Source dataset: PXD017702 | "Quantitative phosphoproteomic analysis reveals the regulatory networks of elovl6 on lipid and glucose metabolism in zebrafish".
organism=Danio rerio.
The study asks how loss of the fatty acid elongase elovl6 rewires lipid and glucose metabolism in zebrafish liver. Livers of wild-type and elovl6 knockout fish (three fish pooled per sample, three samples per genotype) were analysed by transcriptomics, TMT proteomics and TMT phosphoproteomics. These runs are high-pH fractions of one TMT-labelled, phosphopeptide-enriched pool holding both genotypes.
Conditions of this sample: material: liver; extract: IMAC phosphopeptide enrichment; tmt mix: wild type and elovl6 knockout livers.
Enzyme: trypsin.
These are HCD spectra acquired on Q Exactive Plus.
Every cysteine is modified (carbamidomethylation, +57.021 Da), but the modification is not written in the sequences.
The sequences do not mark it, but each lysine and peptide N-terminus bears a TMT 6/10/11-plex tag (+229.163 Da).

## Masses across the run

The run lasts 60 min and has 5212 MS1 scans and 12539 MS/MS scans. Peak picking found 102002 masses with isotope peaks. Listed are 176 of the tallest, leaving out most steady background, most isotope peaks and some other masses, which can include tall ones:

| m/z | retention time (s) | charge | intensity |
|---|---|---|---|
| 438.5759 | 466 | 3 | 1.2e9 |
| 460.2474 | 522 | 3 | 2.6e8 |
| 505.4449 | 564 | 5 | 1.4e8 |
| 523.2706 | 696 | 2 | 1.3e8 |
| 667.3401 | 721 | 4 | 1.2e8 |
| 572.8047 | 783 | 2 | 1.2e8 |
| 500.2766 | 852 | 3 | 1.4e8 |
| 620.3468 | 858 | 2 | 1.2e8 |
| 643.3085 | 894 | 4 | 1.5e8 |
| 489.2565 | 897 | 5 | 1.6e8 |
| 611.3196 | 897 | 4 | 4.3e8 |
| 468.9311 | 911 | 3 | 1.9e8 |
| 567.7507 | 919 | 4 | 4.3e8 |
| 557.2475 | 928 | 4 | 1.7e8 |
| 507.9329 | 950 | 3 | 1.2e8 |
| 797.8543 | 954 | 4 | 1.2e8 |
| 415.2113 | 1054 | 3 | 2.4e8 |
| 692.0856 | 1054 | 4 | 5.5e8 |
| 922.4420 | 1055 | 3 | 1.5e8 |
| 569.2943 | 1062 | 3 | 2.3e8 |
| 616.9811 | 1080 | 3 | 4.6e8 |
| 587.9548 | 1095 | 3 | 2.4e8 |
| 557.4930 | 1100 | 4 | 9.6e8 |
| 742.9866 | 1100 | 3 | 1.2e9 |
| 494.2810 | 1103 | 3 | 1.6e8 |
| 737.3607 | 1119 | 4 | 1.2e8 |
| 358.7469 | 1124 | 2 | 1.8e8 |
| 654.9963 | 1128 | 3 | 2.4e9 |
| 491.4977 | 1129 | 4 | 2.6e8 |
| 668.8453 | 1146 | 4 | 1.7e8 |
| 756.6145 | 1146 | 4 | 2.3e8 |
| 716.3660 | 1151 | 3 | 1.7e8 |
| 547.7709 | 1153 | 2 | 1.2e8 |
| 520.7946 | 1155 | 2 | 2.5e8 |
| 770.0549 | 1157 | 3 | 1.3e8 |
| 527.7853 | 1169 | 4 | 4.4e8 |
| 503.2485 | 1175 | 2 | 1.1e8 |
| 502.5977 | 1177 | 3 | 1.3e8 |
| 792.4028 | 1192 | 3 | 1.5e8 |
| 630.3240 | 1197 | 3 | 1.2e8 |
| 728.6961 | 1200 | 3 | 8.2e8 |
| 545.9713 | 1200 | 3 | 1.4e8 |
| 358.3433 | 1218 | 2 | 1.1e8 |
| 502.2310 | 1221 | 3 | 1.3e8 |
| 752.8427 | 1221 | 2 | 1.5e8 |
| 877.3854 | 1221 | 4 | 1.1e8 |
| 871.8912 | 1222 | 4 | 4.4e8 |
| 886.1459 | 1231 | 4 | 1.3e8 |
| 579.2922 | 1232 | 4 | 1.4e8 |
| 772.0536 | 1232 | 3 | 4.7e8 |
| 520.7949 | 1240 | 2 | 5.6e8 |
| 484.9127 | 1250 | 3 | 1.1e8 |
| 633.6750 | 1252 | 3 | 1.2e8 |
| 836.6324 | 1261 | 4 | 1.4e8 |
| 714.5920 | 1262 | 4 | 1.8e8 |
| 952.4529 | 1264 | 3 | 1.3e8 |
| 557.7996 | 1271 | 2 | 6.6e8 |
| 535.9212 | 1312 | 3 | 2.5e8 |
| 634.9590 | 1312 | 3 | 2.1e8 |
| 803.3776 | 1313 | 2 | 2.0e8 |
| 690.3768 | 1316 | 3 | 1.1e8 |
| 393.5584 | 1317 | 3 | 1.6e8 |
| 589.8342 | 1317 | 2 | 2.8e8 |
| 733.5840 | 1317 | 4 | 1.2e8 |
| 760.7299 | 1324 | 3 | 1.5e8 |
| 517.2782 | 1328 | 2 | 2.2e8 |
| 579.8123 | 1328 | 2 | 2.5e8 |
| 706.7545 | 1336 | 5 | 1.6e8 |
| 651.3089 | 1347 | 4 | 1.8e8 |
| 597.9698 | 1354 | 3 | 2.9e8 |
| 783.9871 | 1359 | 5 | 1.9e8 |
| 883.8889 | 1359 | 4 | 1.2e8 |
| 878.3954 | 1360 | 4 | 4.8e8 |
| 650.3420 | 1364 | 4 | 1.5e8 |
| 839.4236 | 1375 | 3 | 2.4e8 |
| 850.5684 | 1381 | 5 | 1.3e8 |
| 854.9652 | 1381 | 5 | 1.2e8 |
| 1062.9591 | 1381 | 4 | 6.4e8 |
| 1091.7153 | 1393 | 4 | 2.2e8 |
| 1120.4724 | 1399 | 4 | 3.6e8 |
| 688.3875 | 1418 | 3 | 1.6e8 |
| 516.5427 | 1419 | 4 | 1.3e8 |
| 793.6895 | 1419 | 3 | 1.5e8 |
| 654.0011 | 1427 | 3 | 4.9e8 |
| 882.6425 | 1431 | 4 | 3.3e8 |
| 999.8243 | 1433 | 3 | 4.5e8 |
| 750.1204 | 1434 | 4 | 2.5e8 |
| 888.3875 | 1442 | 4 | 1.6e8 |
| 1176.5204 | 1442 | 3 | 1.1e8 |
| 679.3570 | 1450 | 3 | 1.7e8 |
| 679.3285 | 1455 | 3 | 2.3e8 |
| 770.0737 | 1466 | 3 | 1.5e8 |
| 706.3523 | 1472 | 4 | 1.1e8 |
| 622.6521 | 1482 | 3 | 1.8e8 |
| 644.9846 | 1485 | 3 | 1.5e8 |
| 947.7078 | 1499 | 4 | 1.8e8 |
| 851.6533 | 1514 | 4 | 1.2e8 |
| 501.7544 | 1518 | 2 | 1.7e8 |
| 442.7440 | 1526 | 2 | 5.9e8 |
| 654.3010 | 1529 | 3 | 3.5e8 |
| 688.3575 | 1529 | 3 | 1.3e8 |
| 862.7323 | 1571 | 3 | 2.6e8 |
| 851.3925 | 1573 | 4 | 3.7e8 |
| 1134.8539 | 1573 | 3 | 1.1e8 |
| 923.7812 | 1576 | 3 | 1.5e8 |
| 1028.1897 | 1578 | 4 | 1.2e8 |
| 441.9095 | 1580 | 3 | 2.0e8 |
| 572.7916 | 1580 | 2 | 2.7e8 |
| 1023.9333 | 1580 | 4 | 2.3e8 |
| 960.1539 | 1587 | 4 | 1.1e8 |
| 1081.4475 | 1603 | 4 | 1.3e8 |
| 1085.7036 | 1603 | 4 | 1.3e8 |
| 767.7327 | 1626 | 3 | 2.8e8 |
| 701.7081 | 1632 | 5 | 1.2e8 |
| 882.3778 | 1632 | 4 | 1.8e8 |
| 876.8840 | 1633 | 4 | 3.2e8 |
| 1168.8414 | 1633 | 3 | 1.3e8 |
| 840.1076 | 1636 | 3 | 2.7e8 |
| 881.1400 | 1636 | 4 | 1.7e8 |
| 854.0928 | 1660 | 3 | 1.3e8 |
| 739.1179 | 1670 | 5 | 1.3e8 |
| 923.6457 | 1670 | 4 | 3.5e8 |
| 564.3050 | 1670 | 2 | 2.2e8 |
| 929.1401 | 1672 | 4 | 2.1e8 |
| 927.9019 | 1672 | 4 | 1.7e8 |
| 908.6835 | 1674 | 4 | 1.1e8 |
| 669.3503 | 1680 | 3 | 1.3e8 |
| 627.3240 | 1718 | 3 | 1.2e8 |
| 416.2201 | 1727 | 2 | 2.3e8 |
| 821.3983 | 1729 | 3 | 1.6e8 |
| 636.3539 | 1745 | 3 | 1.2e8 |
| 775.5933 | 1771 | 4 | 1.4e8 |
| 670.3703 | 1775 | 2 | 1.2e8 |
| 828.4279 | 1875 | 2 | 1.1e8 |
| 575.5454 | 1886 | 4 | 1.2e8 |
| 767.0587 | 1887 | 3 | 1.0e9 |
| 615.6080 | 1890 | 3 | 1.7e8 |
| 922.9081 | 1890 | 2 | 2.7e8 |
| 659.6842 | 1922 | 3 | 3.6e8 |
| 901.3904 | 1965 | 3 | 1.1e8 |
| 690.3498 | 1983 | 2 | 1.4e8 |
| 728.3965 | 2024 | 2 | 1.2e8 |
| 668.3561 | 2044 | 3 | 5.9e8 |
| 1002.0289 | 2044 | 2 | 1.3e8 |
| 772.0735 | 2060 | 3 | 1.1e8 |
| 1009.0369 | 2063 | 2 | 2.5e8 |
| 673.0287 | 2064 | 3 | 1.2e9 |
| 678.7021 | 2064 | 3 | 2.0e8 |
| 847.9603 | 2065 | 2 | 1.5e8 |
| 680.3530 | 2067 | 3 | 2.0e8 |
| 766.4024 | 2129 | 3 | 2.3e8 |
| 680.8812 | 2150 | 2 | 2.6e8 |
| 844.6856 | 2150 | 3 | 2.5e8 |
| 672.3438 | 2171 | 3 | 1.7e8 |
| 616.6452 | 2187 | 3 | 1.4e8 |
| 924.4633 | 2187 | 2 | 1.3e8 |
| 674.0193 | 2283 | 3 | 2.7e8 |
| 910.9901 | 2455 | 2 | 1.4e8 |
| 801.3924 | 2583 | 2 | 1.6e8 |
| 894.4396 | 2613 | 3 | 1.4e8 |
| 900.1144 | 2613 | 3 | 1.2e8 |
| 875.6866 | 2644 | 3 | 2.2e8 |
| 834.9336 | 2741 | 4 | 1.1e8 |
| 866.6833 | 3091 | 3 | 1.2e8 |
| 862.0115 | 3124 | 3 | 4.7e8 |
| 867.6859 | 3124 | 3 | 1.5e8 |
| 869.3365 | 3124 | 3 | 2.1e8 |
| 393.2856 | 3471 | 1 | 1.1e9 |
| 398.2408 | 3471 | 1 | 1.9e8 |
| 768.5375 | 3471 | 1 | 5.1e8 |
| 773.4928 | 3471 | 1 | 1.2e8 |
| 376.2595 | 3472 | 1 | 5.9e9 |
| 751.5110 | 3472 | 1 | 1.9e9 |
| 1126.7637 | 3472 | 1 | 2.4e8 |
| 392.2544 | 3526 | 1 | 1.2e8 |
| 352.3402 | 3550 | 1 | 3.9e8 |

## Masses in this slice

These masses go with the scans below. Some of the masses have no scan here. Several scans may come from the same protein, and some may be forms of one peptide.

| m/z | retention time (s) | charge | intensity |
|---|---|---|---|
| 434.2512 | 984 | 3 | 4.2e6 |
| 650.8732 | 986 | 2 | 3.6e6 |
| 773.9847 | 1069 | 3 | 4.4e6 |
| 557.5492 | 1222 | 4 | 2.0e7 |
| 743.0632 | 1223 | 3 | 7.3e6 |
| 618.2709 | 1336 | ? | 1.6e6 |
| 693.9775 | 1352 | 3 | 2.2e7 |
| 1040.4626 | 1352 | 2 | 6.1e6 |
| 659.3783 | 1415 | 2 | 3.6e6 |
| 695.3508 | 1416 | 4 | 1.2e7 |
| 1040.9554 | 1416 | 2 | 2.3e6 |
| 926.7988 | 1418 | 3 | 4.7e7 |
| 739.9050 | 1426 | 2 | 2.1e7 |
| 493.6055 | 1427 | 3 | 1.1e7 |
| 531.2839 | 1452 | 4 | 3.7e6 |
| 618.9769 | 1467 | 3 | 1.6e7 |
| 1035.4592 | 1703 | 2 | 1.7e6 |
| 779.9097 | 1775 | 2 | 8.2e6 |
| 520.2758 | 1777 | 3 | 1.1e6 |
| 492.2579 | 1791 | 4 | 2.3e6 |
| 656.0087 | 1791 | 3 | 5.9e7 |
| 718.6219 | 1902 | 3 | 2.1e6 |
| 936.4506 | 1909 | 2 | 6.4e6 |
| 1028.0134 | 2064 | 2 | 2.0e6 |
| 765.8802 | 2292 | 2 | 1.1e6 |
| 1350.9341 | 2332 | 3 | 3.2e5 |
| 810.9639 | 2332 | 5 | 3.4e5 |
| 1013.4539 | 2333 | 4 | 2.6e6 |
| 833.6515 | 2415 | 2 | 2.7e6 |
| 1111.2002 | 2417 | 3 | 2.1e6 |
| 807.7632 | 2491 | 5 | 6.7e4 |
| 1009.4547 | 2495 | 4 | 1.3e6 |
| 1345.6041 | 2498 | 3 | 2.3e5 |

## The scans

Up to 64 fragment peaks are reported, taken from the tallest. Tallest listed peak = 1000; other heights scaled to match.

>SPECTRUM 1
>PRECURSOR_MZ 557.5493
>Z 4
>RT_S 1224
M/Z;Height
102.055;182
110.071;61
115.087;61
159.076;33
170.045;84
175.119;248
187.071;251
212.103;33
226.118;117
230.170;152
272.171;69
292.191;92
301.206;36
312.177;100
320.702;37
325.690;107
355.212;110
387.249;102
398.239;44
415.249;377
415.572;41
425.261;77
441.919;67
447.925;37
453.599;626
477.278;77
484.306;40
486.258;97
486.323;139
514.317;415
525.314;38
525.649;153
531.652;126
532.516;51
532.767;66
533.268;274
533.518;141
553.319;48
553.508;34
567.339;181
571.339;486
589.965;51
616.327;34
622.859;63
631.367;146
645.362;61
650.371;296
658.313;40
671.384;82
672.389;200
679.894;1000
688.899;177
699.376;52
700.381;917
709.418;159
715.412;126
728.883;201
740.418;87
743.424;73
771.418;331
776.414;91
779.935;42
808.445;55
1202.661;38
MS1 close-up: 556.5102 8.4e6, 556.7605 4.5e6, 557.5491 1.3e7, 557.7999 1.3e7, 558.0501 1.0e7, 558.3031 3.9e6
Marked peaks: 102.055 [Imm-E]; 110.071 [Imm-H]; 159.076 [int. GE-CO]; 175.119 [y1]; 187.071 [int. GE]; 226.118 [int. PQ]; 230.170 [intact tag]; 301.206 [b1]; 312.177 [y2]; 325.690 [y5++]; 415.249 [b3]; 425.261 [y3]; 486.258 [y10+++]; 486.323 [a4]; 514.317 [b4]; 553.319 [y4]; 567.339 [y8-H3PO4++]; 571.339 [b5]; 616.327 [y8++]; 631.367 [y9-H3PO4++]; 650.371 [y5]; 672.389 [a6]; 679.894 [y10-H3PO4++]; 700.381 [b6]; 715.412 [y11-H3PO4++]; 728.883 [y10++]; 740.418 [b12-H3PO4++]; 743.424 [a7]; 771.418 [b7]; 776.414 [y7-H3PO4]; 779.935 [y12-H3PO4++]; 808.445 [y13-H3PO4++]
Likeliest peptide: AGGVGEAPQKGS[Phospho]PQIHR (near certain, 99%)
Source protein: Transmembrane and coiled-coil domains protein 1b isoform X1 (tmcc1b, A0AC58GQW0)

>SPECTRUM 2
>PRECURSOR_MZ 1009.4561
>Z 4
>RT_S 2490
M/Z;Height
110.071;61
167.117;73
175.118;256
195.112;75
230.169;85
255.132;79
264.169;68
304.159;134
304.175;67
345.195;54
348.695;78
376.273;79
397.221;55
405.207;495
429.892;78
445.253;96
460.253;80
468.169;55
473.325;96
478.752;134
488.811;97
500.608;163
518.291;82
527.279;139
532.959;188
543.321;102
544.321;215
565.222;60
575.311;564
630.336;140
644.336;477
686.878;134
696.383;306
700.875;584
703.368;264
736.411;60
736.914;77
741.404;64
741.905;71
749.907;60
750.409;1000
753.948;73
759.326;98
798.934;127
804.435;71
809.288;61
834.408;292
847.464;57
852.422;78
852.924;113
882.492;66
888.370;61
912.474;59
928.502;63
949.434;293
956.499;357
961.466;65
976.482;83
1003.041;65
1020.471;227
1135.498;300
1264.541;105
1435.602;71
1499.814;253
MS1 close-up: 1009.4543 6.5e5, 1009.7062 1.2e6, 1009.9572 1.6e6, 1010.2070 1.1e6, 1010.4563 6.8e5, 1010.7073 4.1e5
Marked peaks: 110.071 [Imm-H]; 167.117 [int. PP-CO]; 175.118 [y1]; 195.112 [int. PP]; 230.169 [intact tag]; 304.159 [y2]; 345.195 [b1]; 348.695 [b4++]; 397.221 [b5++]; 405.207 [y3]; 429.892 [b9+++]; 445.253 [int. PPHL]; 460.253 [int. PPPPA]; 478.752 [b6++]; 500.608 [b11+++]; 518.291 [y4]; 527.279 [b7++]; 532.959 [b12+++]; 544.321 [int. PPHLV]; 575.311 [y5]; 644.336 [b9++]; 696.383 [b4]; 700.875 [b10++]; 703.368 [y6]; 741.404 [b11-H2O++]; 741.905 [b11-H2O++ iso1]; 750.409 [b11++]; 798.934 [b12++]; 834.408 [y7]; 847.464 [b13++]; 928.502 [a6]; 949.434 [y8]; 956.499 [b6]; 1020.471 [y9]; 1135.498 [y10]; 1264.541 [y11]; 1435.602 [y13]; 1499.814 [b11]
Likeliest peptide: DHTLPYPPHLVPPPPAS[Phospho]DDEDGNEDADMQGLTER (near certain, 99%)
Source protein: Serine/threonine-protein kinase (prkd2, A0A8M9PLD4)

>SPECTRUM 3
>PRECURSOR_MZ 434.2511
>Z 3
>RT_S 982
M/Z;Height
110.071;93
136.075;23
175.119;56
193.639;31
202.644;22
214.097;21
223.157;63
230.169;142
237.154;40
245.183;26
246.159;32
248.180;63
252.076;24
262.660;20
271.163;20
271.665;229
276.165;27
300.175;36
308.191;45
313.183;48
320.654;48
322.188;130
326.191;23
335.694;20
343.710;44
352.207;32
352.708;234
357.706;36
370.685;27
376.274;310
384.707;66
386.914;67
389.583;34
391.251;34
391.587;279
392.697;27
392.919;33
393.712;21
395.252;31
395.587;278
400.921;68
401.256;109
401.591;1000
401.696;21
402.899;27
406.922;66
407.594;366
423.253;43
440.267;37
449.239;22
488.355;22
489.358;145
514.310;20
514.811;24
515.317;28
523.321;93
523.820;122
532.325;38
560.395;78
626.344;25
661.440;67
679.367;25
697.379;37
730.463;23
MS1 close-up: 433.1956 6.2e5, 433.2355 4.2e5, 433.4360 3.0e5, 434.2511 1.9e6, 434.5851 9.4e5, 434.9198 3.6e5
Marked peaks: 193.639 [b1++]; 230.169 [intact tag]; 237.154 [b2++]; 245.183 [y2++]; 271.665 [b3-H3PO4++]; 320.654 [b3++]; 322.188 [b4-H3PO4++]; 357.706 [b5-H3PO4++]; 376.274 [y1]; 401.591 [p-H3PO4+++]; 449.239 [y6-H2O++]; 489.358 [y2]; 560.395 [y3]; 661.440 [y4]; 730.463 [y5-H3PO4]
Likeliest peptide: RSS[Phospho]TAIK (very likely, 90%) / RS[Phospho]STAIK (long shot, 5%)
Source protein: Serine/threonine-protein kinase (prkd2, A0A8M9PLD4)

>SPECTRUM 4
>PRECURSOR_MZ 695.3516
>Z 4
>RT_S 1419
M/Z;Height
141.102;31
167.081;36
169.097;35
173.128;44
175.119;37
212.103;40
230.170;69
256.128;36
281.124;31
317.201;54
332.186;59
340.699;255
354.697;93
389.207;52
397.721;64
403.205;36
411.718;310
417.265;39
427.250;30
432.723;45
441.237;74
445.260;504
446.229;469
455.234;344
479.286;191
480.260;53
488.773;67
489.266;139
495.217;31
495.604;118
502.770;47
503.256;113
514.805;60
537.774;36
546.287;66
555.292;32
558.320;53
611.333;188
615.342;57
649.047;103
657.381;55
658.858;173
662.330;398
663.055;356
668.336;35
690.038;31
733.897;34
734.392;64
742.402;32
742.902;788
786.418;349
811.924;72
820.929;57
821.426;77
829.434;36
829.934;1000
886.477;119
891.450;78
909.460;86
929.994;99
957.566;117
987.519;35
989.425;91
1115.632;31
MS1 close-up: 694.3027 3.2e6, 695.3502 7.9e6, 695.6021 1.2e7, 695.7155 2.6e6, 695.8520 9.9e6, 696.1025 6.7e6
Marked peaks: 141.102 [int. PA-CO]; 169.097 [int. PA]; 175.119 [y1]; 212.103 [int. PN]; 230.170 [intact tag]; 256.128 [int. SPA]; 317.201 [b1]; 417.265 [a2]; 427.250 [b2-H2O]; 445.260 [b2]; 479.286 [y7++]; 495.604 [y13+++]; 503.256 [y5]; 514.805 [y8++]; 558.320 [y9++]; 611.333 [b4-H3PO4]; 615.342 [y10++]; 658.858 [y11++]; 733.897 [y13-H2O++]; 734.392 [y13-NH3++]; 742.902 [y13++]; 786.418 [y14++]; 820.929 [y15-H2O++]; 821.426 [y15-NH3++]; 829.934 [y15++]; 886.477 [y16++]; 909.460 [b7-H3PO4]; 929.994 [y17++]; 957.566 [y7]; 989.425 [b7-H2O]; 1115.632 [y9]
Likeliest peptide: SQPS[Phospho]PNSISSPASNSAPKPSSGR (near certain, 99%)
Source protein: PDZ and LIM domain protein 5b isoform 2 (pdlim5b, Q7ZVC1)

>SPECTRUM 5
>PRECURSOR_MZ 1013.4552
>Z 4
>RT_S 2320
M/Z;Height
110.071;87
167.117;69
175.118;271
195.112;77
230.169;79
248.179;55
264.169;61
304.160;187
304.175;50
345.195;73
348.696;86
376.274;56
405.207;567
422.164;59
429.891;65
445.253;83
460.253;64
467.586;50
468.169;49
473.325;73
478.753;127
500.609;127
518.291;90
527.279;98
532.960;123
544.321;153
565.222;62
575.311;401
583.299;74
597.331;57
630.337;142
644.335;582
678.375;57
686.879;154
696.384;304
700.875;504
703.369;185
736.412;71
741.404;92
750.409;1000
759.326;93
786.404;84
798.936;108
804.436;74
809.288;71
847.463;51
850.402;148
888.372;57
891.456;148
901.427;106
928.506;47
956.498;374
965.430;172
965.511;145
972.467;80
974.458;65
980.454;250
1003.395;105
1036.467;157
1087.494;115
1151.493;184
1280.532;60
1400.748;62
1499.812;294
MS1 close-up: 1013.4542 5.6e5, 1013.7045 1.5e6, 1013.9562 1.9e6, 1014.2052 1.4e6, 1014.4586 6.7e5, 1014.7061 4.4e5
Compared with scan 2, the neutral mass is about 16.00 Da heavier. The peaks in common include scan 2's b12+++, b13++, y1, y2, y3, y4, y5 and y6. Shifted by that mass: that scan's y7 to 850.402, y8 to 965.430, y9 to 1036.467, y10 to 1151.493, y11 to 1280.532.
Marked peaks: 110.071 [Imm-H]; 167.117 [int. PP-CO]; 175.118 [y1]; 195.112 [int. PP]; 230.169 [intact tag]; 304.160 [y2]; 345.195 [b1]; 348.696 [b4++]; 405.207 [y3]; 429.891 [b9+++]; 445.253 [int. PPHL]; 460.253 [int. PPPPA]; 467.586 [b10+++]; 478.753 [b6++]; 500.609 [b11+++]; 518.291 [y4]; 527.279 [b7++]; 532.960 [b12+++]; 544.321 [int. PPHLV]; 575.311 [y5]; 583.299 [b3]; 644.335 [b9++]; 678.375 [b4-H2O]; 696.384 [b4]; 700.875 [b10++]; 703.369 [y6]; 741.404 [b11-H2O++]; 750.409 [b11++]; 786.404 [y7-CH4SO]; 798.936 [b12++]; 847.463 [b13++]; 850.402 [y7]; 901.427 [y8-CH4SO]; 928.506 [a6]; 956.498 [b6]; 965.430 [y8]; 972.467 [y9-CH4SO]; 1036.467 [y9]; 1087.494 [y10-CH4SO]; 1151.493 [y10]; 1280.532 [y11]; 1400.748 [b10]; 1499.812 [b11]
Likeliest peptide: DHTLPYPPHLVPPPPAS[Phospho]DDEDGNEDADM[Oxidation]QGLTER (near certain, 99%)
Source protein: Serine/threonine-protein kinase (prkd2, A0A8M9PLD4)

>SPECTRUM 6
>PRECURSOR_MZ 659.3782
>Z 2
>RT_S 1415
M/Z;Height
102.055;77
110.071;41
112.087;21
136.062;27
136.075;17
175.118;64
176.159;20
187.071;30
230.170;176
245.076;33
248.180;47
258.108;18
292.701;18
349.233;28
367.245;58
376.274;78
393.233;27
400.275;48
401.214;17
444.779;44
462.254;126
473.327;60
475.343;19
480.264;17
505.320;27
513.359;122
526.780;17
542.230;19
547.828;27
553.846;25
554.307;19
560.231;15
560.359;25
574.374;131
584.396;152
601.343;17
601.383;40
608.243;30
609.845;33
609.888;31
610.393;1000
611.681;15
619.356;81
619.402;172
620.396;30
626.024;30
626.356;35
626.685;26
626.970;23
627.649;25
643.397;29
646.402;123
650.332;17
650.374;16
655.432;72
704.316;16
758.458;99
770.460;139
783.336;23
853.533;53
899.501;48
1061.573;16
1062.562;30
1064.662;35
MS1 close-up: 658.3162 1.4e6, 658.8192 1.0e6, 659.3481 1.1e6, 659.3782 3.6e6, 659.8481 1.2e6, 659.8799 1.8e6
Marked peaks: nothing assigned
Likeliest peptide: unassigned

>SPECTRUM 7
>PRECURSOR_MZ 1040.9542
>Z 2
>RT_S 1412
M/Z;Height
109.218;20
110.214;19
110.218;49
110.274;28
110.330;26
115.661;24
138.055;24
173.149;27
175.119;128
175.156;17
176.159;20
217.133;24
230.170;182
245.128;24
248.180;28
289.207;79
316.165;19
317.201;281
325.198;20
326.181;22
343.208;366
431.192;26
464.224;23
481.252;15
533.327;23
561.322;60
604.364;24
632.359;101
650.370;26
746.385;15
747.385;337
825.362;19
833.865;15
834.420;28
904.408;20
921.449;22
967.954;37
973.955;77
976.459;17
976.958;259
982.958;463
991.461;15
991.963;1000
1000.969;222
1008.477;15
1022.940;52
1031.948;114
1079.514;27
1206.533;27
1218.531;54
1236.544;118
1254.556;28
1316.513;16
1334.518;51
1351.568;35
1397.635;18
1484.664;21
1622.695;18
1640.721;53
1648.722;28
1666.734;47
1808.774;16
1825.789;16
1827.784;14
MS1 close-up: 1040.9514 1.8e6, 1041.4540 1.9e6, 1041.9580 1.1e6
Marked peaks: 175.119 [y1]; 217.133 [int. PF-CO]; 230.170 [intact tag]; 245.128 [int. PF]; 289.207 [a1]; 316.165 [int. PFA]; 317.201 [b1]; 325.198 [y3-H2O]; 326.181 [y3-NH3]; 343.208 [y3]; 431.192 [int. PFAN[Deamidated]]; 533.327 [a3]; 561.322 [b3]; 604.364 [a4]; 632.359 [b4]; 747.385 [b5]; 833.865 [y18-H3PO4++]; 834.420 [b6]; 921.449 [b7]; 991.461 [b8-NH3]; 991.963 [p-H3PO4++]; 1008.477 [b8]; 1031.948 [p-H2O++]; 1079.514 [b9]; 1236.544 [b11-NH3]; 1316.513 [y14-H2O]; 1334.518 [y14]; 1351.568 [y15-H3PO4]; 1397.635 [b13]; 1484.664 [b14]; 1640.721 [b16-H3PO4]; 1666.734 [y18-H3PO4]
Likeliest peptide: SPFAN[Deamidated]SSSASSSGSSS[Phospho]PAR (very likely, 85%)
Source protein: PDZ and LIM domain protein 5b isoform 2 (pdlim5b, Q7ZVC1)

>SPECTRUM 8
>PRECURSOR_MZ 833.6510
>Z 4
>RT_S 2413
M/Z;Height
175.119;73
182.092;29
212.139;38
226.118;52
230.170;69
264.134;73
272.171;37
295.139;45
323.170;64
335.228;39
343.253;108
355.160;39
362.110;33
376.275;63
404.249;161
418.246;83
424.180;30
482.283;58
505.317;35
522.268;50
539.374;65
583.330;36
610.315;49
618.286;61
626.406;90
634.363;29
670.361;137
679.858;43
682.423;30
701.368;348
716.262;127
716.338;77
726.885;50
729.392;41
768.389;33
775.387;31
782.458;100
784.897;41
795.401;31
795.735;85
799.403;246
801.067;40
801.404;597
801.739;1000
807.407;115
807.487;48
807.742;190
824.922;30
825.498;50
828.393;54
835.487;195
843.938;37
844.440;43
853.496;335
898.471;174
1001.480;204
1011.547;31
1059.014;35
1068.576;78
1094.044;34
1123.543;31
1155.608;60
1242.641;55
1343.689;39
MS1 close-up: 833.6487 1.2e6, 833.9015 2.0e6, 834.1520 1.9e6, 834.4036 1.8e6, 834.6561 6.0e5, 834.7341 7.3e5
Marked peaks: 175.119 [y1]; 230.170 [intact tag]; 323.170 [int. PPQ]; 343.253 [b1]; 355.160 [int. PQE]; 362.110 [int. PPS[Phospho]]; 482.283 [y4]; 539.374 [b3]; 583.330 [y5]; 626.406 [b4]; 670.361 [y6]; 716.262 [int. PPS[Phospho]PQE]; 775.387 [b5-H2O]; 782.458 [b6-H3PO4]; 784.897 [y15++]; 799.403 [y7]; 824.922 [y16-NH3++]; 853.496 [b7-H3PO4]; 898.471 [y8]; 1011.547 [y9]; 1068.576 [y10]; 1155.608 [y11]; 1242.641 [y12]; 1343.689 [y13]
Likeliest peptide: LPVSS[Phospho]SAPPS[Phospho]PQEPPQTSSGLVESTGHLR (toss-up, 50%) / LPVSSS[Phospho]APPS[Phospho]PQEPPQTSSGLVESTGHLR (toss-up, 45%)
Source protein: Diphthine methyltransferase (dph7, A3KNN6)

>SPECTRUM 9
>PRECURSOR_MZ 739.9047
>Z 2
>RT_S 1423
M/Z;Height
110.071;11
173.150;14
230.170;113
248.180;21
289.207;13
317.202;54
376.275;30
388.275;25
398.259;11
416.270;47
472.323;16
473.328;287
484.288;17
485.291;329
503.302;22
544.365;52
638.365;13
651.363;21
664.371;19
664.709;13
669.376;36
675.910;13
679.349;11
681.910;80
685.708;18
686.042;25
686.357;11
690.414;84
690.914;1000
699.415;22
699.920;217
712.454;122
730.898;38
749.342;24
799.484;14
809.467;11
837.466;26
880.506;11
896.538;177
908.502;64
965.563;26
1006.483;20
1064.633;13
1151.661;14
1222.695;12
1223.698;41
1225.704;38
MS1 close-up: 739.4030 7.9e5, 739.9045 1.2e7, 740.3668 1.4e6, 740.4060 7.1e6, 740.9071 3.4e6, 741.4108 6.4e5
Marked peaks: 230.170 [intact tag]; 289.207 [a1]; 317.202 [b1]; 376.275 [y1]; 388.275 [a2]; 398.259 [b2-H2O]; 416.270 [b2]; 473.328 [y2]; 485.291 [b3-H3PO4]; 544.365 [y3]; 669.376 [b5-H3PO4]; 690.914 [p-H3PO4++]; 712.454 [y5]; 730.898 [p-H2O++]; 749.342 [b5-H2O]; 799.484 [y6]; 837.466 [b7-H3PO4]; 896.538 [y7]; 908.502 [b8-H3PO4]; 965.563 [y8-H3PO4]; 1006.483 [b8]; 1064.633 [y9-H3PO4]
Likeliest peptide: SVS[Phospho]PSPAAPK (near certain, 99%)
Source protein: PDZ and LIM domain protein 5b isoform 2 (pdlim5b, Q7ZVC1)

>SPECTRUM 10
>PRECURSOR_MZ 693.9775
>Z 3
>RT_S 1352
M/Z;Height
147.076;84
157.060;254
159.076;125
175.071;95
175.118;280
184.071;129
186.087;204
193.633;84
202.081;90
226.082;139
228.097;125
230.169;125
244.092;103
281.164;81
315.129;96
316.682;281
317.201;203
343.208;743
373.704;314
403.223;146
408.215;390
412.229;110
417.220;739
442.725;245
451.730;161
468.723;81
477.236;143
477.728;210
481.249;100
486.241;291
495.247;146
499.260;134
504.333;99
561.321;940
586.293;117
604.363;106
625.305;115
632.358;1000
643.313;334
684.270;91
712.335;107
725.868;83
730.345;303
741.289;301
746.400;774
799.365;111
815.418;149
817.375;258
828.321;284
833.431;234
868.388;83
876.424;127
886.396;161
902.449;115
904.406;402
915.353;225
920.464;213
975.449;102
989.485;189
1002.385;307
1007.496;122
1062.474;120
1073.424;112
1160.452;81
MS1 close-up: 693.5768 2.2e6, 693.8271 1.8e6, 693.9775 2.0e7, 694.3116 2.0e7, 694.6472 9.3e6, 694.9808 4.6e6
Relative to scan 7, this peptide measures about 0.98 Da lighter. The peaks in common include that scan's b1, b3, b4, y1 and y3. Moved by the same mass: that scan's b5 to 746.400, b6 to 833.431, b7 to 920.464, b8 to 1007.496.
Marked peaks: 147.076 [int. SS-CO]; 157.060 [int. SS-H2O]; 159.076 [int. SA]; 175.071 [int. SS]; 175.118 [y1]; 184.071 [int. NS-H2O]; 186.087 [int. AN]; 202.081 [int. NS]; 230.169 [intact tag]; 317.201 [b1]; 343.208 [y3]; 412.229 [y4-H3PO4]; 499.260 [y5-H3PO4]; 561.321 [b3]; 586.293 [y6-H3PO4]; 604.363 [a4]; 632.358 [b4]; 643.313 [y7-H3PO4]; 684.270 [y6]; 730.345 [y8-H3PO4]; 741.289 [y7]; 746.400 [b5]; 815.418 [b6-H2O]; 817.375 [y9-H3PO4]; 828.321 [y8]; 833.431 [b6]; 902.449 [b7-H2O]; 904.406 [y10-H3PO4]; 915.353 [y9]; 920.464 [b7]; 975.449 [y11-H3PO4]; 989.485 [b8-H2O]; 1002.385 [y10]; 1007.496 [b8]; 1062.474 [y12-H3PO4]; 1073.424 [y11]; 1160.452 [y12]
Likeliest peptide: SPFANSSSASSSGSSS[Phospho]PAR (near certain, 98%)
Source protein: PDZ and LIM domain protein 5b isoform 2 (pdlim5b, Q7ZVC1)

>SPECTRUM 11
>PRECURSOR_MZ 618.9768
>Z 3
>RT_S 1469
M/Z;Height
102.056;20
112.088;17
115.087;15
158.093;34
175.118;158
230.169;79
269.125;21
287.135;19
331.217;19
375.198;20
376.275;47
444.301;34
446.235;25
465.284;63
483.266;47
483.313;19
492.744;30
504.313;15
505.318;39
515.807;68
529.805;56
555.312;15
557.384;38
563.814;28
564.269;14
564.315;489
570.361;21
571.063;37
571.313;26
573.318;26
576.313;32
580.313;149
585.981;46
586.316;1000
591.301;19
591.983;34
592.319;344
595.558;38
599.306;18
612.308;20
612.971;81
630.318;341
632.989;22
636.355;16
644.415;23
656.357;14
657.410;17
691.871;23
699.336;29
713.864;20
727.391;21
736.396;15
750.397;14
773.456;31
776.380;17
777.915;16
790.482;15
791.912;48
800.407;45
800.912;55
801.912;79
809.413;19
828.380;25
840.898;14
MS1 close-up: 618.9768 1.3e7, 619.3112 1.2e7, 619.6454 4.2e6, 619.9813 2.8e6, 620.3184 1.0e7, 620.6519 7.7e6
Marked peaks: 102.056 [Imm-E]; 112.088 [Imm-R-NH3]; 158.093 [y1-NH3]; 175.118 [y1]; 230.169 [intact tag]; 287.135 [y2-NH3]; 331.217 [b1]; 375.198 [y3]; 444.301 [b2]; 446.235 [y4]; 465.284 [b6++]; 492.744 [y9-H3PO4++]; 529.805 [b7++]; 557.384 [b3]; 564.315 [b8-H3PO4++]; 586.316 [p-H3PO4+++]; 612.308 [y6-H2O]; 612.971 [p-H2O+++]; 630.318 [y6]; 644.415 [b4]; 656.357 [b10-H3PO4++]; 691.871 [b11-H3PO4++]; 699.336 [y7-H3PO4]; 713.864 [y13-H3PO4++]; 727.391 [b12-H3PO4++]; 773.456 [b5]; 776.380 [b12++]; 791.912 [b13-H3PO4++]; 828.380 [y8-H3PO4]; 840.898 [b13++]
Likeliest peptide: TLLSERES[Phospho]PSAAER (near certain, 99%)
Source protein: Family with sequence similarity 219 member B (fam219b, A0A2R8Q6A6)

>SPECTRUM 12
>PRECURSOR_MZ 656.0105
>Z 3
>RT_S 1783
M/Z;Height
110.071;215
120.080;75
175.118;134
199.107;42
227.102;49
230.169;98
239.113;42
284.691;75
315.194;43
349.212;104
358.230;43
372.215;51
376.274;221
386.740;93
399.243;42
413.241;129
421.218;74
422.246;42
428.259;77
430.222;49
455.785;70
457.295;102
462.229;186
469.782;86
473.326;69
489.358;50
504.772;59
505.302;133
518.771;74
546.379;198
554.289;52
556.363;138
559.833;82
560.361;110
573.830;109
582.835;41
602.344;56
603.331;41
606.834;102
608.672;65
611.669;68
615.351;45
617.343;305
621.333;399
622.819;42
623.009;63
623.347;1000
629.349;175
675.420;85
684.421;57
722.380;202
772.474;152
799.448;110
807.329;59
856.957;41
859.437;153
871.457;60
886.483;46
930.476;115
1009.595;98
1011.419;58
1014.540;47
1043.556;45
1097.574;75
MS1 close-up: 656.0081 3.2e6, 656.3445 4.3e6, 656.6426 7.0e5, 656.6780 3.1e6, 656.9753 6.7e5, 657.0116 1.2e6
Marked peaks: 110.071 [Imm-H]; 120.080 [Imm-F]; 175.118 [y1]; 199.107 [int. TP]; 230.169 [intact tag]; 239.113 [int. HT]; 284.691 [b3-H3PO4++]; 349.212 [b4-H3PO4++]; 413.241 [b5-H3PO4++]; 421.218 [y7-H2O++]; 430.222 [y7++]; 462.229 [b5++]; 469.782 [b6-H3PO4++]; 505.302 [b7-H3PO4++]; 518.771 [b6++]; 554.289 [b7++]; 573.830 [b8-H3PO4++]; 621.333 [y5]; 622.819 [b8++]; 623.347 [p-H3PO4+++]; 722.380 [y6]; 859.437 [y7]; 930.476 [y8]; 1009.595 [b7-H3PO4]; 1043.556 [y9]
Likeliest peptide: RLS[Phospho]EQLAHTPTTFR (near certain, 99%)
Source protein: Phosphatidylinositol 4-kinase beta (pi4kb, Q49GP3)

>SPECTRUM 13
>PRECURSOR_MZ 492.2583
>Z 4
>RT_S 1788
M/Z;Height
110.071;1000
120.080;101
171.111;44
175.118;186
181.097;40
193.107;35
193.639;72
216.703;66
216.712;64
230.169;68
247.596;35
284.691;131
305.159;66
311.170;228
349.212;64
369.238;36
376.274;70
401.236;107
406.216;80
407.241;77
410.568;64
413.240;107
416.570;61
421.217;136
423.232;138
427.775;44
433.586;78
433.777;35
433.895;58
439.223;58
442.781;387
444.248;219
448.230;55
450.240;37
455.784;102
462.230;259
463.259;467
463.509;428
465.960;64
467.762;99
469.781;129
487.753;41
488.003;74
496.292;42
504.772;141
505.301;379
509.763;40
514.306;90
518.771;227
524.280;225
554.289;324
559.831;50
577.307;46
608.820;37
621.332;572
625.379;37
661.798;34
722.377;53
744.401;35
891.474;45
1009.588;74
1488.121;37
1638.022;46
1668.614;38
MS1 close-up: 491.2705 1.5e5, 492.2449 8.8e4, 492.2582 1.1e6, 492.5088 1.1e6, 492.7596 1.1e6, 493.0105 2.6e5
The same neutral mass as scan 12, in a different charge state and at about the same time. Recurring here: that scan's b5++, b6++, b7++, y1, y5 and y6.
Marked peaks: 110.071 [Imm-H]; 120.080 [Imm-F]; 175.118 [y1]; 193.639 [b1++]; 230.169 [intact tag]; 284.691 [b3-H3PO4++]; 305.159 [y2-NH3]; 311.170 [y5++]; 349.212 [b4-H3PO4++]; 413.240 [b5-H3PO4++]; 421.217 [y7-H2O++]; 423.232 [y3]; 450.240 [int. QLAH]; 462.230 [b5++]; 467.762 [p-H3PO4++++]; 469.781 [b6-H3PO4++]; 487.753 [p-H2O++++]; 488.003 [p-NH3++++]; 505.301 [b7-H3PO4++]; 509.763 [b6-H2O++]; 518.771 [b6++]; 524.280 [y4]; 554.289 [b7++]; 577.307 [y10-H2O++]; 621.332 [y5]; 722.377 [y6]; 1009.588 [b7-H3PO4]
Likeliest peptide: RLS[Phospho]EQLAHTPTTFR (near certain, 99%)
Source protein: Phosphatidylinositol 4-kinase beta (pi4kb, Q49GP3)

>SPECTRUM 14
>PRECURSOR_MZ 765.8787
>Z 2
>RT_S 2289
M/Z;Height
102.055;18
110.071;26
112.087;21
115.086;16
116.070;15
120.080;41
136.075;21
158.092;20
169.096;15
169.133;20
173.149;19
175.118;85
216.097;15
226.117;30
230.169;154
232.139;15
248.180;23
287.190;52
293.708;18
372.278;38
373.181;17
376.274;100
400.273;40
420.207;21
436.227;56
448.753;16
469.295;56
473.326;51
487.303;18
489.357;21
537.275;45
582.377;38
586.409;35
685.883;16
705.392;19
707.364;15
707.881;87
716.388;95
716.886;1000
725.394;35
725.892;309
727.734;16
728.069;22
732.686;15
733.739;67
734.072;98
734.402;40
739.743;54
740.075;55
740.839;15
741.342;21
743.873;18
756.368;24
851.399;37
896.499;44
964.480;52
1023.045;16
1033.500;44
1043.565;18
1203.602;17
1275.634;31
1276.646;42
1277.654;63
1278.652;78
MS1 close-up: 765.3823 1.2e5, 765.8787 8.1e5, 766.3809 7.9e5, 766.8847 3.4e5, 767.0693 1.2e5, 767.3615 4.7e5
Marked peaks: 102.055 [Imm-E]; 112.087 [Imm-R-NH3]; 120.080 [Imm-F]; 158.092 [y1-NH3]; 175.118 [y1]; 216.097 [int. SQ]; 230.169 [intact tag]; 287.190 [b1]; 372.278 [a2]; 373.181 [y3-NH3]; 400.273 [b2]; 469.295 [b3-H3PO4]; 537.275 [y4]; 582.377 [b4-H3PO4]; 716.886 [p-H3PO4++]; 851.399 [y7]; 896.499 [b7-H3PO4]; 964.480 [y8]; 1033.500 [y9-H3PO4]; 1043.565 [b8-H3PO4]
Likeliest peptide: GIS[Phospho]IGQEFSQR (near certain, 99%)
Source protein: Vitronectin a (vtna, Q502F1)

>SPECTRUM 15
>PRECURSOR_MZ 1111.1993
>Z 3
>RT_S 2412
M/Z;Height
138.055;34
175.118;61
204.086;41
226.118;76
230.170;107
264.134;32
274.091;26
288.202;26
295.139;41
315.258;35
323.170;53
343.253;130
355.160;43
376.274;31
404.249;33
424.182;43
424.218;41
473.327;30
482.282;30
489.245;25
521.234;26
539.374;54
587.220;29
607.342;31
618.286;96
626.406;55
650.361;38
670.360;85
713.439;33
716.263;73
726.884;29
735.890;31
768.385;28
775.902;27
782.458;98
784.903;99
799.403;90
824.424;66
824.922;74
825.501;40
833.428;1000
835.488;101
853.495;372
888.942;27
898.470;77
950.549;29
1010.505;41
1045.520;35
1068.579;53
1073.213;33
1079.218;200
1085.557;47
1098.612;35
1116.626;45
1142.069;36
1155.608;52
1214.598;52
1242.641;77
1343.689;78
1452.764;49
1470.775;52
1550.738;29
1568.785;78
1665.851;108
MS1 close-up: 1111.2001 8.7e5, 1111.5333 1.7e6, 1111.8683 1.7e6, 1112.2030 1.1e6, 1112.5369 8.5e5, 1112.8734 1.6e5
Marked peaks: 175.118 [y1]; 226.118 [int. PQ]; 230.170 [intact tag]; 288.202 [y2]; 315.258 [a1]; 323.170 [int. PPQ]; 343.253 [b1]; 355.160 [int. PQE]; 424.218 [int. PPQT]; 482.282 [y4]; 539.374 [b3]; 587.220 [int. PPS[Phospho]PQ]; 626.406 [b4]; 670.360 [y6]; 713.439 [b5]; 716.263 [int. PPS[Phospho]PQE]; 775.902 [y15-H2O++]; 782.458 [b6-H3PO4]; 784.903 [y15++]; 799.403 [y7]; 824.424 [y16-H2O++]; 824.922 [y16-NH3++]; 833.428 [y16++]; 853.495 [b7-H3PO4]; 888.942 [y17-H2O++]; 898.470 [y8]; 950.549 [b8-H3PO4]; 1010.505 [y19++]; 1068.579 [y10]; 1142.069 [y22-H3PO4++]; 1155.608 [y11]; 1214.598 [b10-H3PO4]; 1242.641 [y12]; 1343.689 [y13]; 1568.785 [y15]; 1665.851 [y16]
Likeliest peptide: LPVSSS[Phospho]APPS[Phospho]PQEPPQTSSGLVESTGHLR (very likely, 95%)
Source protein: Diphthine methyltransferase (dph7, A3KNN6)

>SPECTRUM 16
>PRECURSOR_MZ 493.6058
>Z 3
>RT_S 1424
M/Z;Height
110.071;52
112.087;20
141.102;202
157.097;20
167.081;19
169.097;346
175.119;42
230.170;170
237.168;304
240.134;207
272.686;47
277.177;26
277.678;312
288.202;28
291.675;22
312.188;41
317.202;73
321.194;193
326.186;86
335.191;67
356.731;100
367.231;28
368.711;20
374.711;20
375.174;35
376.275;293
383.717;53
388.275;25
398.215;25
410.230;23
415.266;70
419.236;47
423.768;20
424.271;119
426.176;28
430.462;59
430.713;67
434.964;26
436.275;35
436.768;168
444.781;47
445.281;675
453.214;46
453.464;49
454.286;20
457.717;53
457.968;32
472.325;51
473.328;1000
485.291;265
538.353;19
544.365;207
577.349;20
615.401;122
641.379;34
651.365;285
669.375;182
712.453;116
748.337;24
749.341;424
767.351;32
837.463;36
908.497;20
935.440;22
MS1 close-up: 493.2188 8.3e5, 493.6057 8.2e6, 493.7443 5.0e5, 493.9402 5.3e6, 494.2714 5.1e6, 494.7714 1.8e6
Same neutral mass as scan 9, at another charge and at about the same time. Recurring here: that scan's b1, y1, y2, y3 and y5.
Marked peaks: 141.102 [int. PA-CO]; 169.097 [int. PA]; 230.170 [intact tag]; 237.168 [y2++]; 240.134 [int. PAA]; 272.686 [y3++]; 317.202 [b1]; 356.731 [y5++]; 376.275 [y1]; 388.275 [a2]; 473.328 [y2]; 485.291 [b3-H3PO4]; 544.365 [y3]; 615.401 [y4]; 669.375 [b5-H3PO4]; 712.453 [y5]; 749.341 [b5-H2O]; 767.351 [b5]; 837.463 [b7-H3PO4]; 908.497 [b8-H3PO4]; 935.440 [b7]
Likeliest peptide: SVS[Phospho]PSPAAPK (near certain, 99%)
Source protein: PDZ and LIM domain protein 5b isoform 2 (pdlim5b, Q7ZVC1)

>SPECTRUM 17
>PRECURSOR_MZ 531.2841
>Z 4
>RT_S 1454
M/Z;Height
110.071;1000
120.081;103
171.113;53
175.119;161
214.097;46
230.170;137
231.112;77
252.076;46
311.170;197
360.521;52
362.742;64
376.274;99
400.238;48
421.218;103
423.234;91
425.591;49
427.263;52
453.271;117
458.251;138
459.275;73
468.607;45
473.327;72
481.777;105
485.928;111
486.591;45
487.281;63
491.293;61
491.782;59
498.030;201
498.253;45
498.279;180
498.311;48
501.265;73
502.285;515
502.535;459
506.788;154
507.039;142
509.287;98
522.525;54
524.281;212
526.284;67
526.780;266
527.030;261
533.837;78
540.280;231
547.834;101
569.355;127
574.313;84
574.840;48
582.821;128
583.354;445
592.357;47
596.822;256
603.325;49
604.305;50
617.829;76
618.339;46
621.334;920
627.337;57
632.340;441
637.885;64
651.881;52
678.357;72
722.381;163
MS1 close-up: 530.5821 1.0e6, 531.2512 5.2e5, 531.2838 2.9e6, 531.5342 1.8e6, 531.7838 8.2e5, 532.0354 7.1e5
Relative to scan 12, this peptide measures about 156.10 Da heavier. Recurring here: that scan's y1, y5 and y6. Moved by the same mass, divided by the ion's charge: scan 12's b5++ to 540.280 (b6++ here), b6++ to 596.822 (b7++ here), b7++ to 632.340 (b8++ here).
Marked peaks: 110.071 [Imm-H]; 120.081 [Imm-F]; 175.119 [y1]; 230.170 [intact tag]; 311.170 [y5++]; 360.521 [b6+++]; 362.742 [b4-H3PO4++]; 421.218 [y7-H2O++]; 423.234 [y3]; 427.263 [b5-H3PO4++]; 491.293 [b6-H3PO4++]; 501.265 [b10+++]; 506.788 [p-H3PO4++++]; 507.039 [p-H3PO4++++ iso1]; 524.281 [y4]; 526.780 [p-H2O++++]; 527.030 [p-NH3++++]; 540.280 [b6++]; 547.834 [b7-H3PO4++]; 583.354 [b8-H3PO4++]; 596.822 [b7++]; 603.325 [y5-H2O]; 604.305 [y5-NH3]; 621.334 [y5]; 632.340 [b8++]; 651.881 [b9-H3PO4++]; 722.381 [y6]
Likeliest peptide: RRLS[Phospho]EQLAHTPTTFR (near certain, 99%)
Source protein: Phosphatidylinositol 4-kinase beta (pi4kb, Q49GP3)

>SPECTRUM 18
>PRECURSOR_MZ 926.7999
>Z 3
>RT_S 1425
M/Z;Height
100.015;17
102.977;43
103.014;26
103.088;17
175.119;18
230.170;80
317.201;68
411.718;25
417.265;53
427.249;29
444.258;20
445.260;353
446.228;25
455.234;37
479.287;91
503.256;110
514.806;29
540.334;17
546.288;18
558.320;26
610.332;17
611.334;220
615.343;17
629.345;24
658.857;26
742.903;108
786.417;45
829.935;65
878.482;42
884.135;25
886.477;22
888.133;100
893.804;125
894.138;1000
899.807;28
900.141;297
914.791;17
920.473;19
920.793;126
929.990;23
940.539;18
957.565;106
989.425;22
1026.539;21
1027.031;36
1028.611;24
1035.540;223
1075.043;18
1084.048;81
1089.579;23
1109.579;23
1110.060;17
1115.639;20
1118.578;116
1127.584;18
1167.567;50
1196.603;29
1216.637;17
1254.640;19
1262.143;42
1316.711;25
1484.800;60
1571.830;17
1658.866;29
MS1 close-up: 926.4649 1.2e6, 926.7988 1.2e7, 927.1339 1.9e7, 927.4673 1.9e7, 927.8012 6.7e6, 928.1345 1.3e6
The same neutral mass as scan 4, in a different charge state and at about the same time. Shared peaks include scan 4's y9++, y10++, y11++, y13++, y14++, y15++, y16++ and y17++.
Marked peaks: 175.119 [y1]; 230.170 [intact tag]; 317.201 [b1]; 417.265 [a2]; 427.249 [b2-H2O]; 445.260 [b2]; 479.287 [y7++]; 503.256 [y5]; 514.806 [y8++]; 558.320 [y9++]; 611.334 [b4-H3PO4]; 615.343 [y10++]; 658.857 [y11++]; 742.903 [y13++]; 786.417 [y14++]; 829.935 [y15++]; 886.477 [y16++]; 894.138 [p-H3PO4+++]; 920.793 [p-H2O+++]; 929.990 [y17++]; 940.539 [y7-NH3]; 957.565 [y7]; 989.425 [b7-H2O]; 1026.539 [y19-H2O++]; 1027.031 [y19-NH3++]; 1028.611 [y8]; 1035.540 [y19++]; 1089.579 [b18-H3PO4++]; 1109.579 [b9-H3PO4]; 1115.639 [y9]; 1118.578 [y21-H3PO4++]; 1167.567 [y21++]; 1196.603 [b10-H3PO4]; 1316.711 [y11]; 1484.800 [y13]; 1571.830 [y14]; 1658.866 [y15]
Likeliest peptide: SQPS[Phospho]PNSISSPASNSAPKPSSGR (near certain, 98%)
Source protein: PDZ and LIM domain protein 5b isoform 2 (pdlim5b, Q7ZVC1)

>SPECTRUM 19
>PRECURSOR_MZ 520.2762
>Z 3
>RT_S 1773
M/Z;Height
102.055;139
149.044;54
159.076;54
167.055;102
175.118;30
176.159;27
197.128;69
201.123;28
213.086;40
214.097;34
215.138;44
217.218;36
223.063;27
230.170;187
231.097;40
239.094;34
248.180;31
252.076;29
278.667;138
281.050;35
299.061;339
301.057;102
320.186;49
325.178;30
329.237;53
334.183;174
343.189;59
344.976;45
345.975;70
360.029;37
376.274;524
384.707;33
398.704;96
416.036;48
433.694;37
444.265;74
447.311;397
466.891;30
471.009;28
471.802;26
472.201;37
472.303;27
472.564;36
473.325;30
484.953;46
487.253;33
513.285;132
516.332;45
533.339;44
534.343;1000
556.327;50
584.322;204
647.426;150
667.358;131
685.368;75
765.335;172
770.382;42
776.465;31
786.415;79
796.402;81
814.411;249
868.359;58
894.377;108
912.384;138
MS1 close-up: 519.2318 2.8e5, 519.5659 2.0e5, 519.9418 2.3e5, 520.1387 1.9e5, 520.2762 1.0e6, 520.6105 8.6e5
Marked peaks: 102.055 [Imm-E]; 159.076 [int. SA]; 201.123 [int. IS]; 213.086 [int. TE-H2O]; 230.170 [intact tag]; 231.097 [int. TE]; 329.237 [b1]; 376.274 [y1]; 444.265 [b2]; 447.311 [y2]; 513.285 [b3-H3PO4]; 516.332 [y3-H2O]; 534.343 [y3]; 584.322 [b4-H3PO4]; 647.426 [y4]; 685.368 [b5-H3PO4]; 765.335 [b5-H2O]; 776.465 [y5]; 814.411 [b6-H3PO4]; 894.377 [b6-H2O]; 912.384 [b6]
Likeliest peptide: VDS[Phospho]ATEISAK (near certain, 99%)
Source protein: Prothymosin alpha-B (ptmab, A5PLC8)

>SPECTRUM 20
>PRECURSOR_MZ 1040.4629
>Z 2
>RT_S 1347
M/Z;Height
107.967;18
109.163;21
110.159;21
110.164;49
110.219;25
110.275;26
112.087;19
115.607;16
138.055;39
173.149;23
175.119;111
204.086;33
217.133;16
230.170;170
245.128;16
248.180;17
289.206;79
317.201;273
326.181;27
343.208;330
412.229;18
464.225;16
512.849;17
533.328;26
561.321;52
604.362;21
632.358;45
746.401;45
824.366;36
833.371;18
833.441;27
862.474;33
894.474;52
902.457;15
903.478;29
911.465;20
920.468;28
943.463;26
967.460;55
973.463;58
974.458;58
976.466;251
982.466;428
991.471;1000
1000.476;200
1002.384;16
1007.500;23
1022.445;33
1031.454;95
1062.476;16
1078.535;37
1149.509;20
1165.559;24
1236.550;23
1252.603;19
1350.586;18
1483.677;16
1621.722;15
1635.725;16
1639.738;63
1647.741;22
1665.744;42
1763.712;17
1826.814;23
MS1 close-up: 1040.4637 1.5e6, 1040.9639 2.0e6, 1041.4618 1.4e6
Same neutral mass as scan 10, at another charge and at about the same time. Recurring here: that scan's b4, b5, b6, b7, b8, y1, y3 and y10.
Marked peaks: 112.087 [Imm-R-NH3]; 175.119 [y1]; 217.133 [int. PF-CO]; 230.170 [intact tag]; 245.128 [int. PF]; 289.206 [a1]; 317.201 [b1]; 326.181 [y3-NH3]; 343.208 [y3]; 412.229 [y4-H3PO4]; 533.328 [a3]; 561.321 [b3]; 604.362 [a4]; 632.358 [b4]; 746.401 [b5]; 833.371 [y18-H3PO4++]; 833.441 [b6]; 902.457 [b7-H2O]; 920.468 [b7]; 991.471 [p-H3PO4++]; 1002.384 [y10]; 1007.500 [b8]; 1031.454 [p-H2O++]; 1062.476 [y12-H3PO4]; 1078.535 [b9]; 1149.509 [y13-H3PO4]; 1165.559 [b10]; 1236.550 [y14-H3PO4]; 1252.603 [b11]; 1350.586 [y15-H3PO4]; 1483.677 [b14]; 1639.738 [b16-H3PO4]; 1665.744 [y18-H3PO4]; 1763.712 [y18]
Likeliest peptide: SPFANSSSASSSGSSS[Phospho]PAR (very likely, 95%)
Source protein: PDZ and LIM domain protein 5b isoform 2 (pdlim5b, Q7ZVC1)

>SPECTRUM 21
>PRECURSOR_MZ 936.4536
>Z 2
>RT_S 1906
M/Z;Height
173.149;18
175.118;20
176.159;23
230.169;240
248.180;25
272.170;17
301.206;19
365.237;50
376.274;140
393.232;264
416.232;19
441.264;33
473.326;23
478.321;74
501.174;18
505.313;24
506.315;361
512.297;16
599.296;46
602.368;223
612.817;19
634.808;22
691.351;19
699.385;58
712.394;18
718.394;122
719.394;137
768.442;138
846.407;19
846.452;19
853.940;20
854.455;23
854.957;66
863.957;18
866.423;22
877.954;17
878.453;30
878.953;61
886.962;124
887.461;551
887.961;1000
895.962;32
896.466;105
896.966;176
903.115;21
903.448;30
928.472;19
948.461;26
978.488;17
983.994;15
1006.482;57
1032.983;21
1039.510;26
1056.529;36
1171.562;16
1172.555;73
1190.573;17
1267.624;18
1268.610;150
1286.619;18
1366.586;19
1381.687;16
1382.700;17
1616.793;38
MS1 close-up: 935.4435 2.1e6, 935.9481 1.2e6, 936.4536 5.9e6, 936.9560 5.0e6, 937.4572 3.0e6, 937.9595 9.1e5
Marked peaks: 230.169 [intact tag]; 365.237 [a1]; 376.274 [y1]; 393.232 [b1]; 478.321 [a2]; 501.174 [int. PDQC]; 505.313 [y2]; 506.315 [b2]; 602.368 [y3]; 634.808 [y9-H3PO4++]; 691.351 [y10-H3PO4++]; 718.394 [b4]; 768.442 [y5-H3PO4]; 846.452 [b5]; 866.423 [y5]; 887.461 [p-H3PO4++]; 887.961 [p-H3PO4++ iso1]; 928.472 [y6-H3PO4]; 978.488 [a6]; 1006.482 [b6]; 1056.529 [y7-H3PO4]; 1171.562 [y8-H3PO4]; 1172.555 [b8-H3PO4]; 1268.610 [y9-H3PO4]; 1366.586 [y9]; 1381.687 [y10-H3PO4]; 1382.700 [y10-H3PO4 iso1]
Likeliest peptide: YIPDQCPS[Phospho]PEK (near certain, 99%)
Source protein: Diphthine methyltransferase (dph7, A3KNN6)

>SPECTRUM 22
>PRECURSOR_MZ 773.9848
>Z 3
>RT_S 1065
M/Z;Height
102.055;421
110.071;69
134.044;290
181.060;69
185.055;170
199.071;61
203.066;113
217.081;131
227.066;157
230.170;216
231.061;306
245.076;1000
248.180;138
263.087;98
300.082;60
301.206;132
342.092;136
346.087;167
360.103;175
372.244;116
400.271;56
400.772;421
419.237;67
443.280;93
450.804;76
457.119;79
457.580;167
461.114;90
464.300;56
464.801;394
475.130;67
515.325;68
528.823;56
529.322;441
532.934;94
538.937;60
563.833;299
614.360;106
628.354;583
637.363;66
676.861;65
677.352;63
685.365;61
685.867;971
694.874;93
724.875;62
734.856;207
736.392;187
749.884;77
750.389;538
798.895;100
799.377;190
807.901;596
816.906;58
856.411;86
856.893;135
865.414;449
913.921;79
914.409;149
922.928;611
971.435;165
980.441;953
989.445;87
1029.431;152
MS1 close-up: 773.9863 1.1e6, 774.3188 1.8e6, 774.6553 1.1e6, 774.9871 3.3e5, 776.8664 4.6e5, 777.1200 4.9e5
Marked peaks: nothing assigned
Likeliest peptide: not identified

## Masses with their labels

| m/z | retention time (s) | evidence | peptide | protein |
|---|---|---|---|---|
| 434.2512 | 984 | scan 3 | RSS[Phospho]TAIK (site uncertain) | prkd2 |
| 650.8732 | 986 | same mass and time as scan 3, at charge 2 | RSS[Phospho]TAIK (site uncertain) | prkd2 |
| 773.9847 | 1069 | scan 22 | not assigned | - |
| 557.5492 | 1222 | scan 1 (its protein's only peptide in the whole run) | AGGVGEAPQKGS[Phospho]PQIHR | tmcc1b (rests on one peptide) |
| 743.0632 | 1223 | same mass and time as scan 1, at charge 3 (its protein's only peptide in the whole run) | AGGVGEAPQKGS[Phospho]PQIHR | tmcc1b (rests on one peptide) |
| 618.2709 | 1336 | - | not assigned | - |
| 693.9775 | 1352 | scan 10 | SPFANSSSASSSGSSS[Phospho]PAR | pdlim5b |
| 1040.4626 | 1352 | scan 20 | SPFANSSSASSSGSSS[Phospho]PAR | pdlim5b |
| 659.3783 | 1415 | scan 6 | not assigned | - |
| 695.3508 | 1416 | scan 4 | SQPS[Phospho]PNSISSPASNSAPKPSSGR | pdlim5b |
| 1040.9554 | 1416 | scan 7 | SPFAN[Deamidated]SSSASSSGSSS[Phospho]PAR | pdlim5b |
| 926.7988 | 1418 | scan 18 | SQPS[Phospho]PNSISSPASNSAPKPSSGR | pdlim5b |
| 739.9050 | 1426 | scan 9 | SVS[Phospho]PSPAAPK | pdlim5b |
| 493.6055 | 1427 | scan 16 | SVS[Phospho]PSPAAPK | pdlim5b |
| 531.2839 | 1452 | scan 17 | RRLS[Phospho]EQLAHTPTTFR | pi4kb |
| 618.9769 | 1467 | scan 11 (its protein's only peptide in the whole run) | TLLSERES[Phospho]PSAAER | fam219b (rests on one peptide) |
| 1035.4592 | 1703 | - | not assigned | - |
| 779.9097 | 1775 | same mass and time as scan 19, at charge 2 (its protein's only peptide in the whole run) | VDS[Phospho]ATEISAK | ptmab (rests on one peptide) |
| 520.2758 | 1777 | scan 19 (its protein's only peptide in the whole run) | VDS[Phospho]ATEISAK | ptmab (rests on one peptide) |
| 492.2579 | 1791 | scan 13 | RLS[Phospho]EQLAHTPTTFR | pi4kb |
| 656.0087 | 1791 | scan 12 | RLS[Phospho]EQLAHTPTTFR | pi4kb |
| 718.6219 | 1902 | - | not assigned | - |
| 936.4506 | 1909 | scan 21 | YIPDQCPS[Phospho]PEK | dph7 |
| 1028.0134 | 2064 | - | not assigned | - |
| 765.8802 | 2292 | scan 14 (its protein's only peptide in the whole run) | GIS[Phospho]IGQEFSQR | vtna (rests on one peptide) |
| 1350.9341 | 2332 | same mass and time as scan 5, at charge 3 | DHTLPYPPHLVPPPPAS[Phospho]DDEDGNEDADM[Oxidation]QGLTER | prkd2 |
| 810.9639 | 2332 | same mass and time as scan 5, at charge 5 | DHTLPYPPHLVPPPPAS[Phospho]DDEDGNEDADM[Oxidation]QGLTER | prkd2 |
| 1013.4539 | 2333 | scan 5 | DHTLPYPPHLVPPPPAS[Phospho]DDEDGNEDADM[Oxidation]QGLTER | prkd2 |
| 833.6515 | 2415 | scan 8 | LPVSS[Phospho]SAPPS[Phospho]PQEPPQTSSGLVESTGHLR (site uncertain) | dph7 |
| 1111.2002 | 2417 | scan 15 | LPVSSS[Phospho]APPS[Phospho]PQEPPQTSSGLVESTGHLR | dph7 |
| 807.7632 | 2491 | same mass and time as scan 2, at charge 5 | DHTLPYPPHLVPPPPAS[Phospho]DDEDGNEDADMQGLTER | prkd2 |
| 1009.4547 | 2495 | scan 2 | DHTLPYPPHLVPPPPAS[Phospho]DDEDGNEDADMQGLTER | prkd2 |
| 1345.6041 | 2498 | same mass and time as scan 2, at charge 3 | DHTLPYPPHLVPPPPAS[Phospho]DDEDGNEDADMQGLTER | prkd2 |

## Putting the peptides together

- Scans 2, 3 and 5: 2 peptides of Serine/threonine-protein kinase (prkd2, A0A8M9PLD4). These scans cover residues 422-428 and 886-919 of its 923 residues.
- Scans 4, 7, 9, 10, 16, 18 and 20: 3 peptides of PDZ and LIM domain protein 5b isoform 2 (pdlim5b, Q7ZVC1). These scans cover residues 140-149 and 182-223 of its 628 residues.
- Scans 8, 15 and 21: 2 peptides of Diphthine methyltransferase (dph7, A3KNN6). These scans cover residues 339-367 and 388-398 of its 443 residues.
- Scans 12, 13 and 17: 2 peptides of Phosphatidylinositol 4-kinase beta (pi4kb, Q49GP3). These scans cover residues 527-541 of its 835 residues.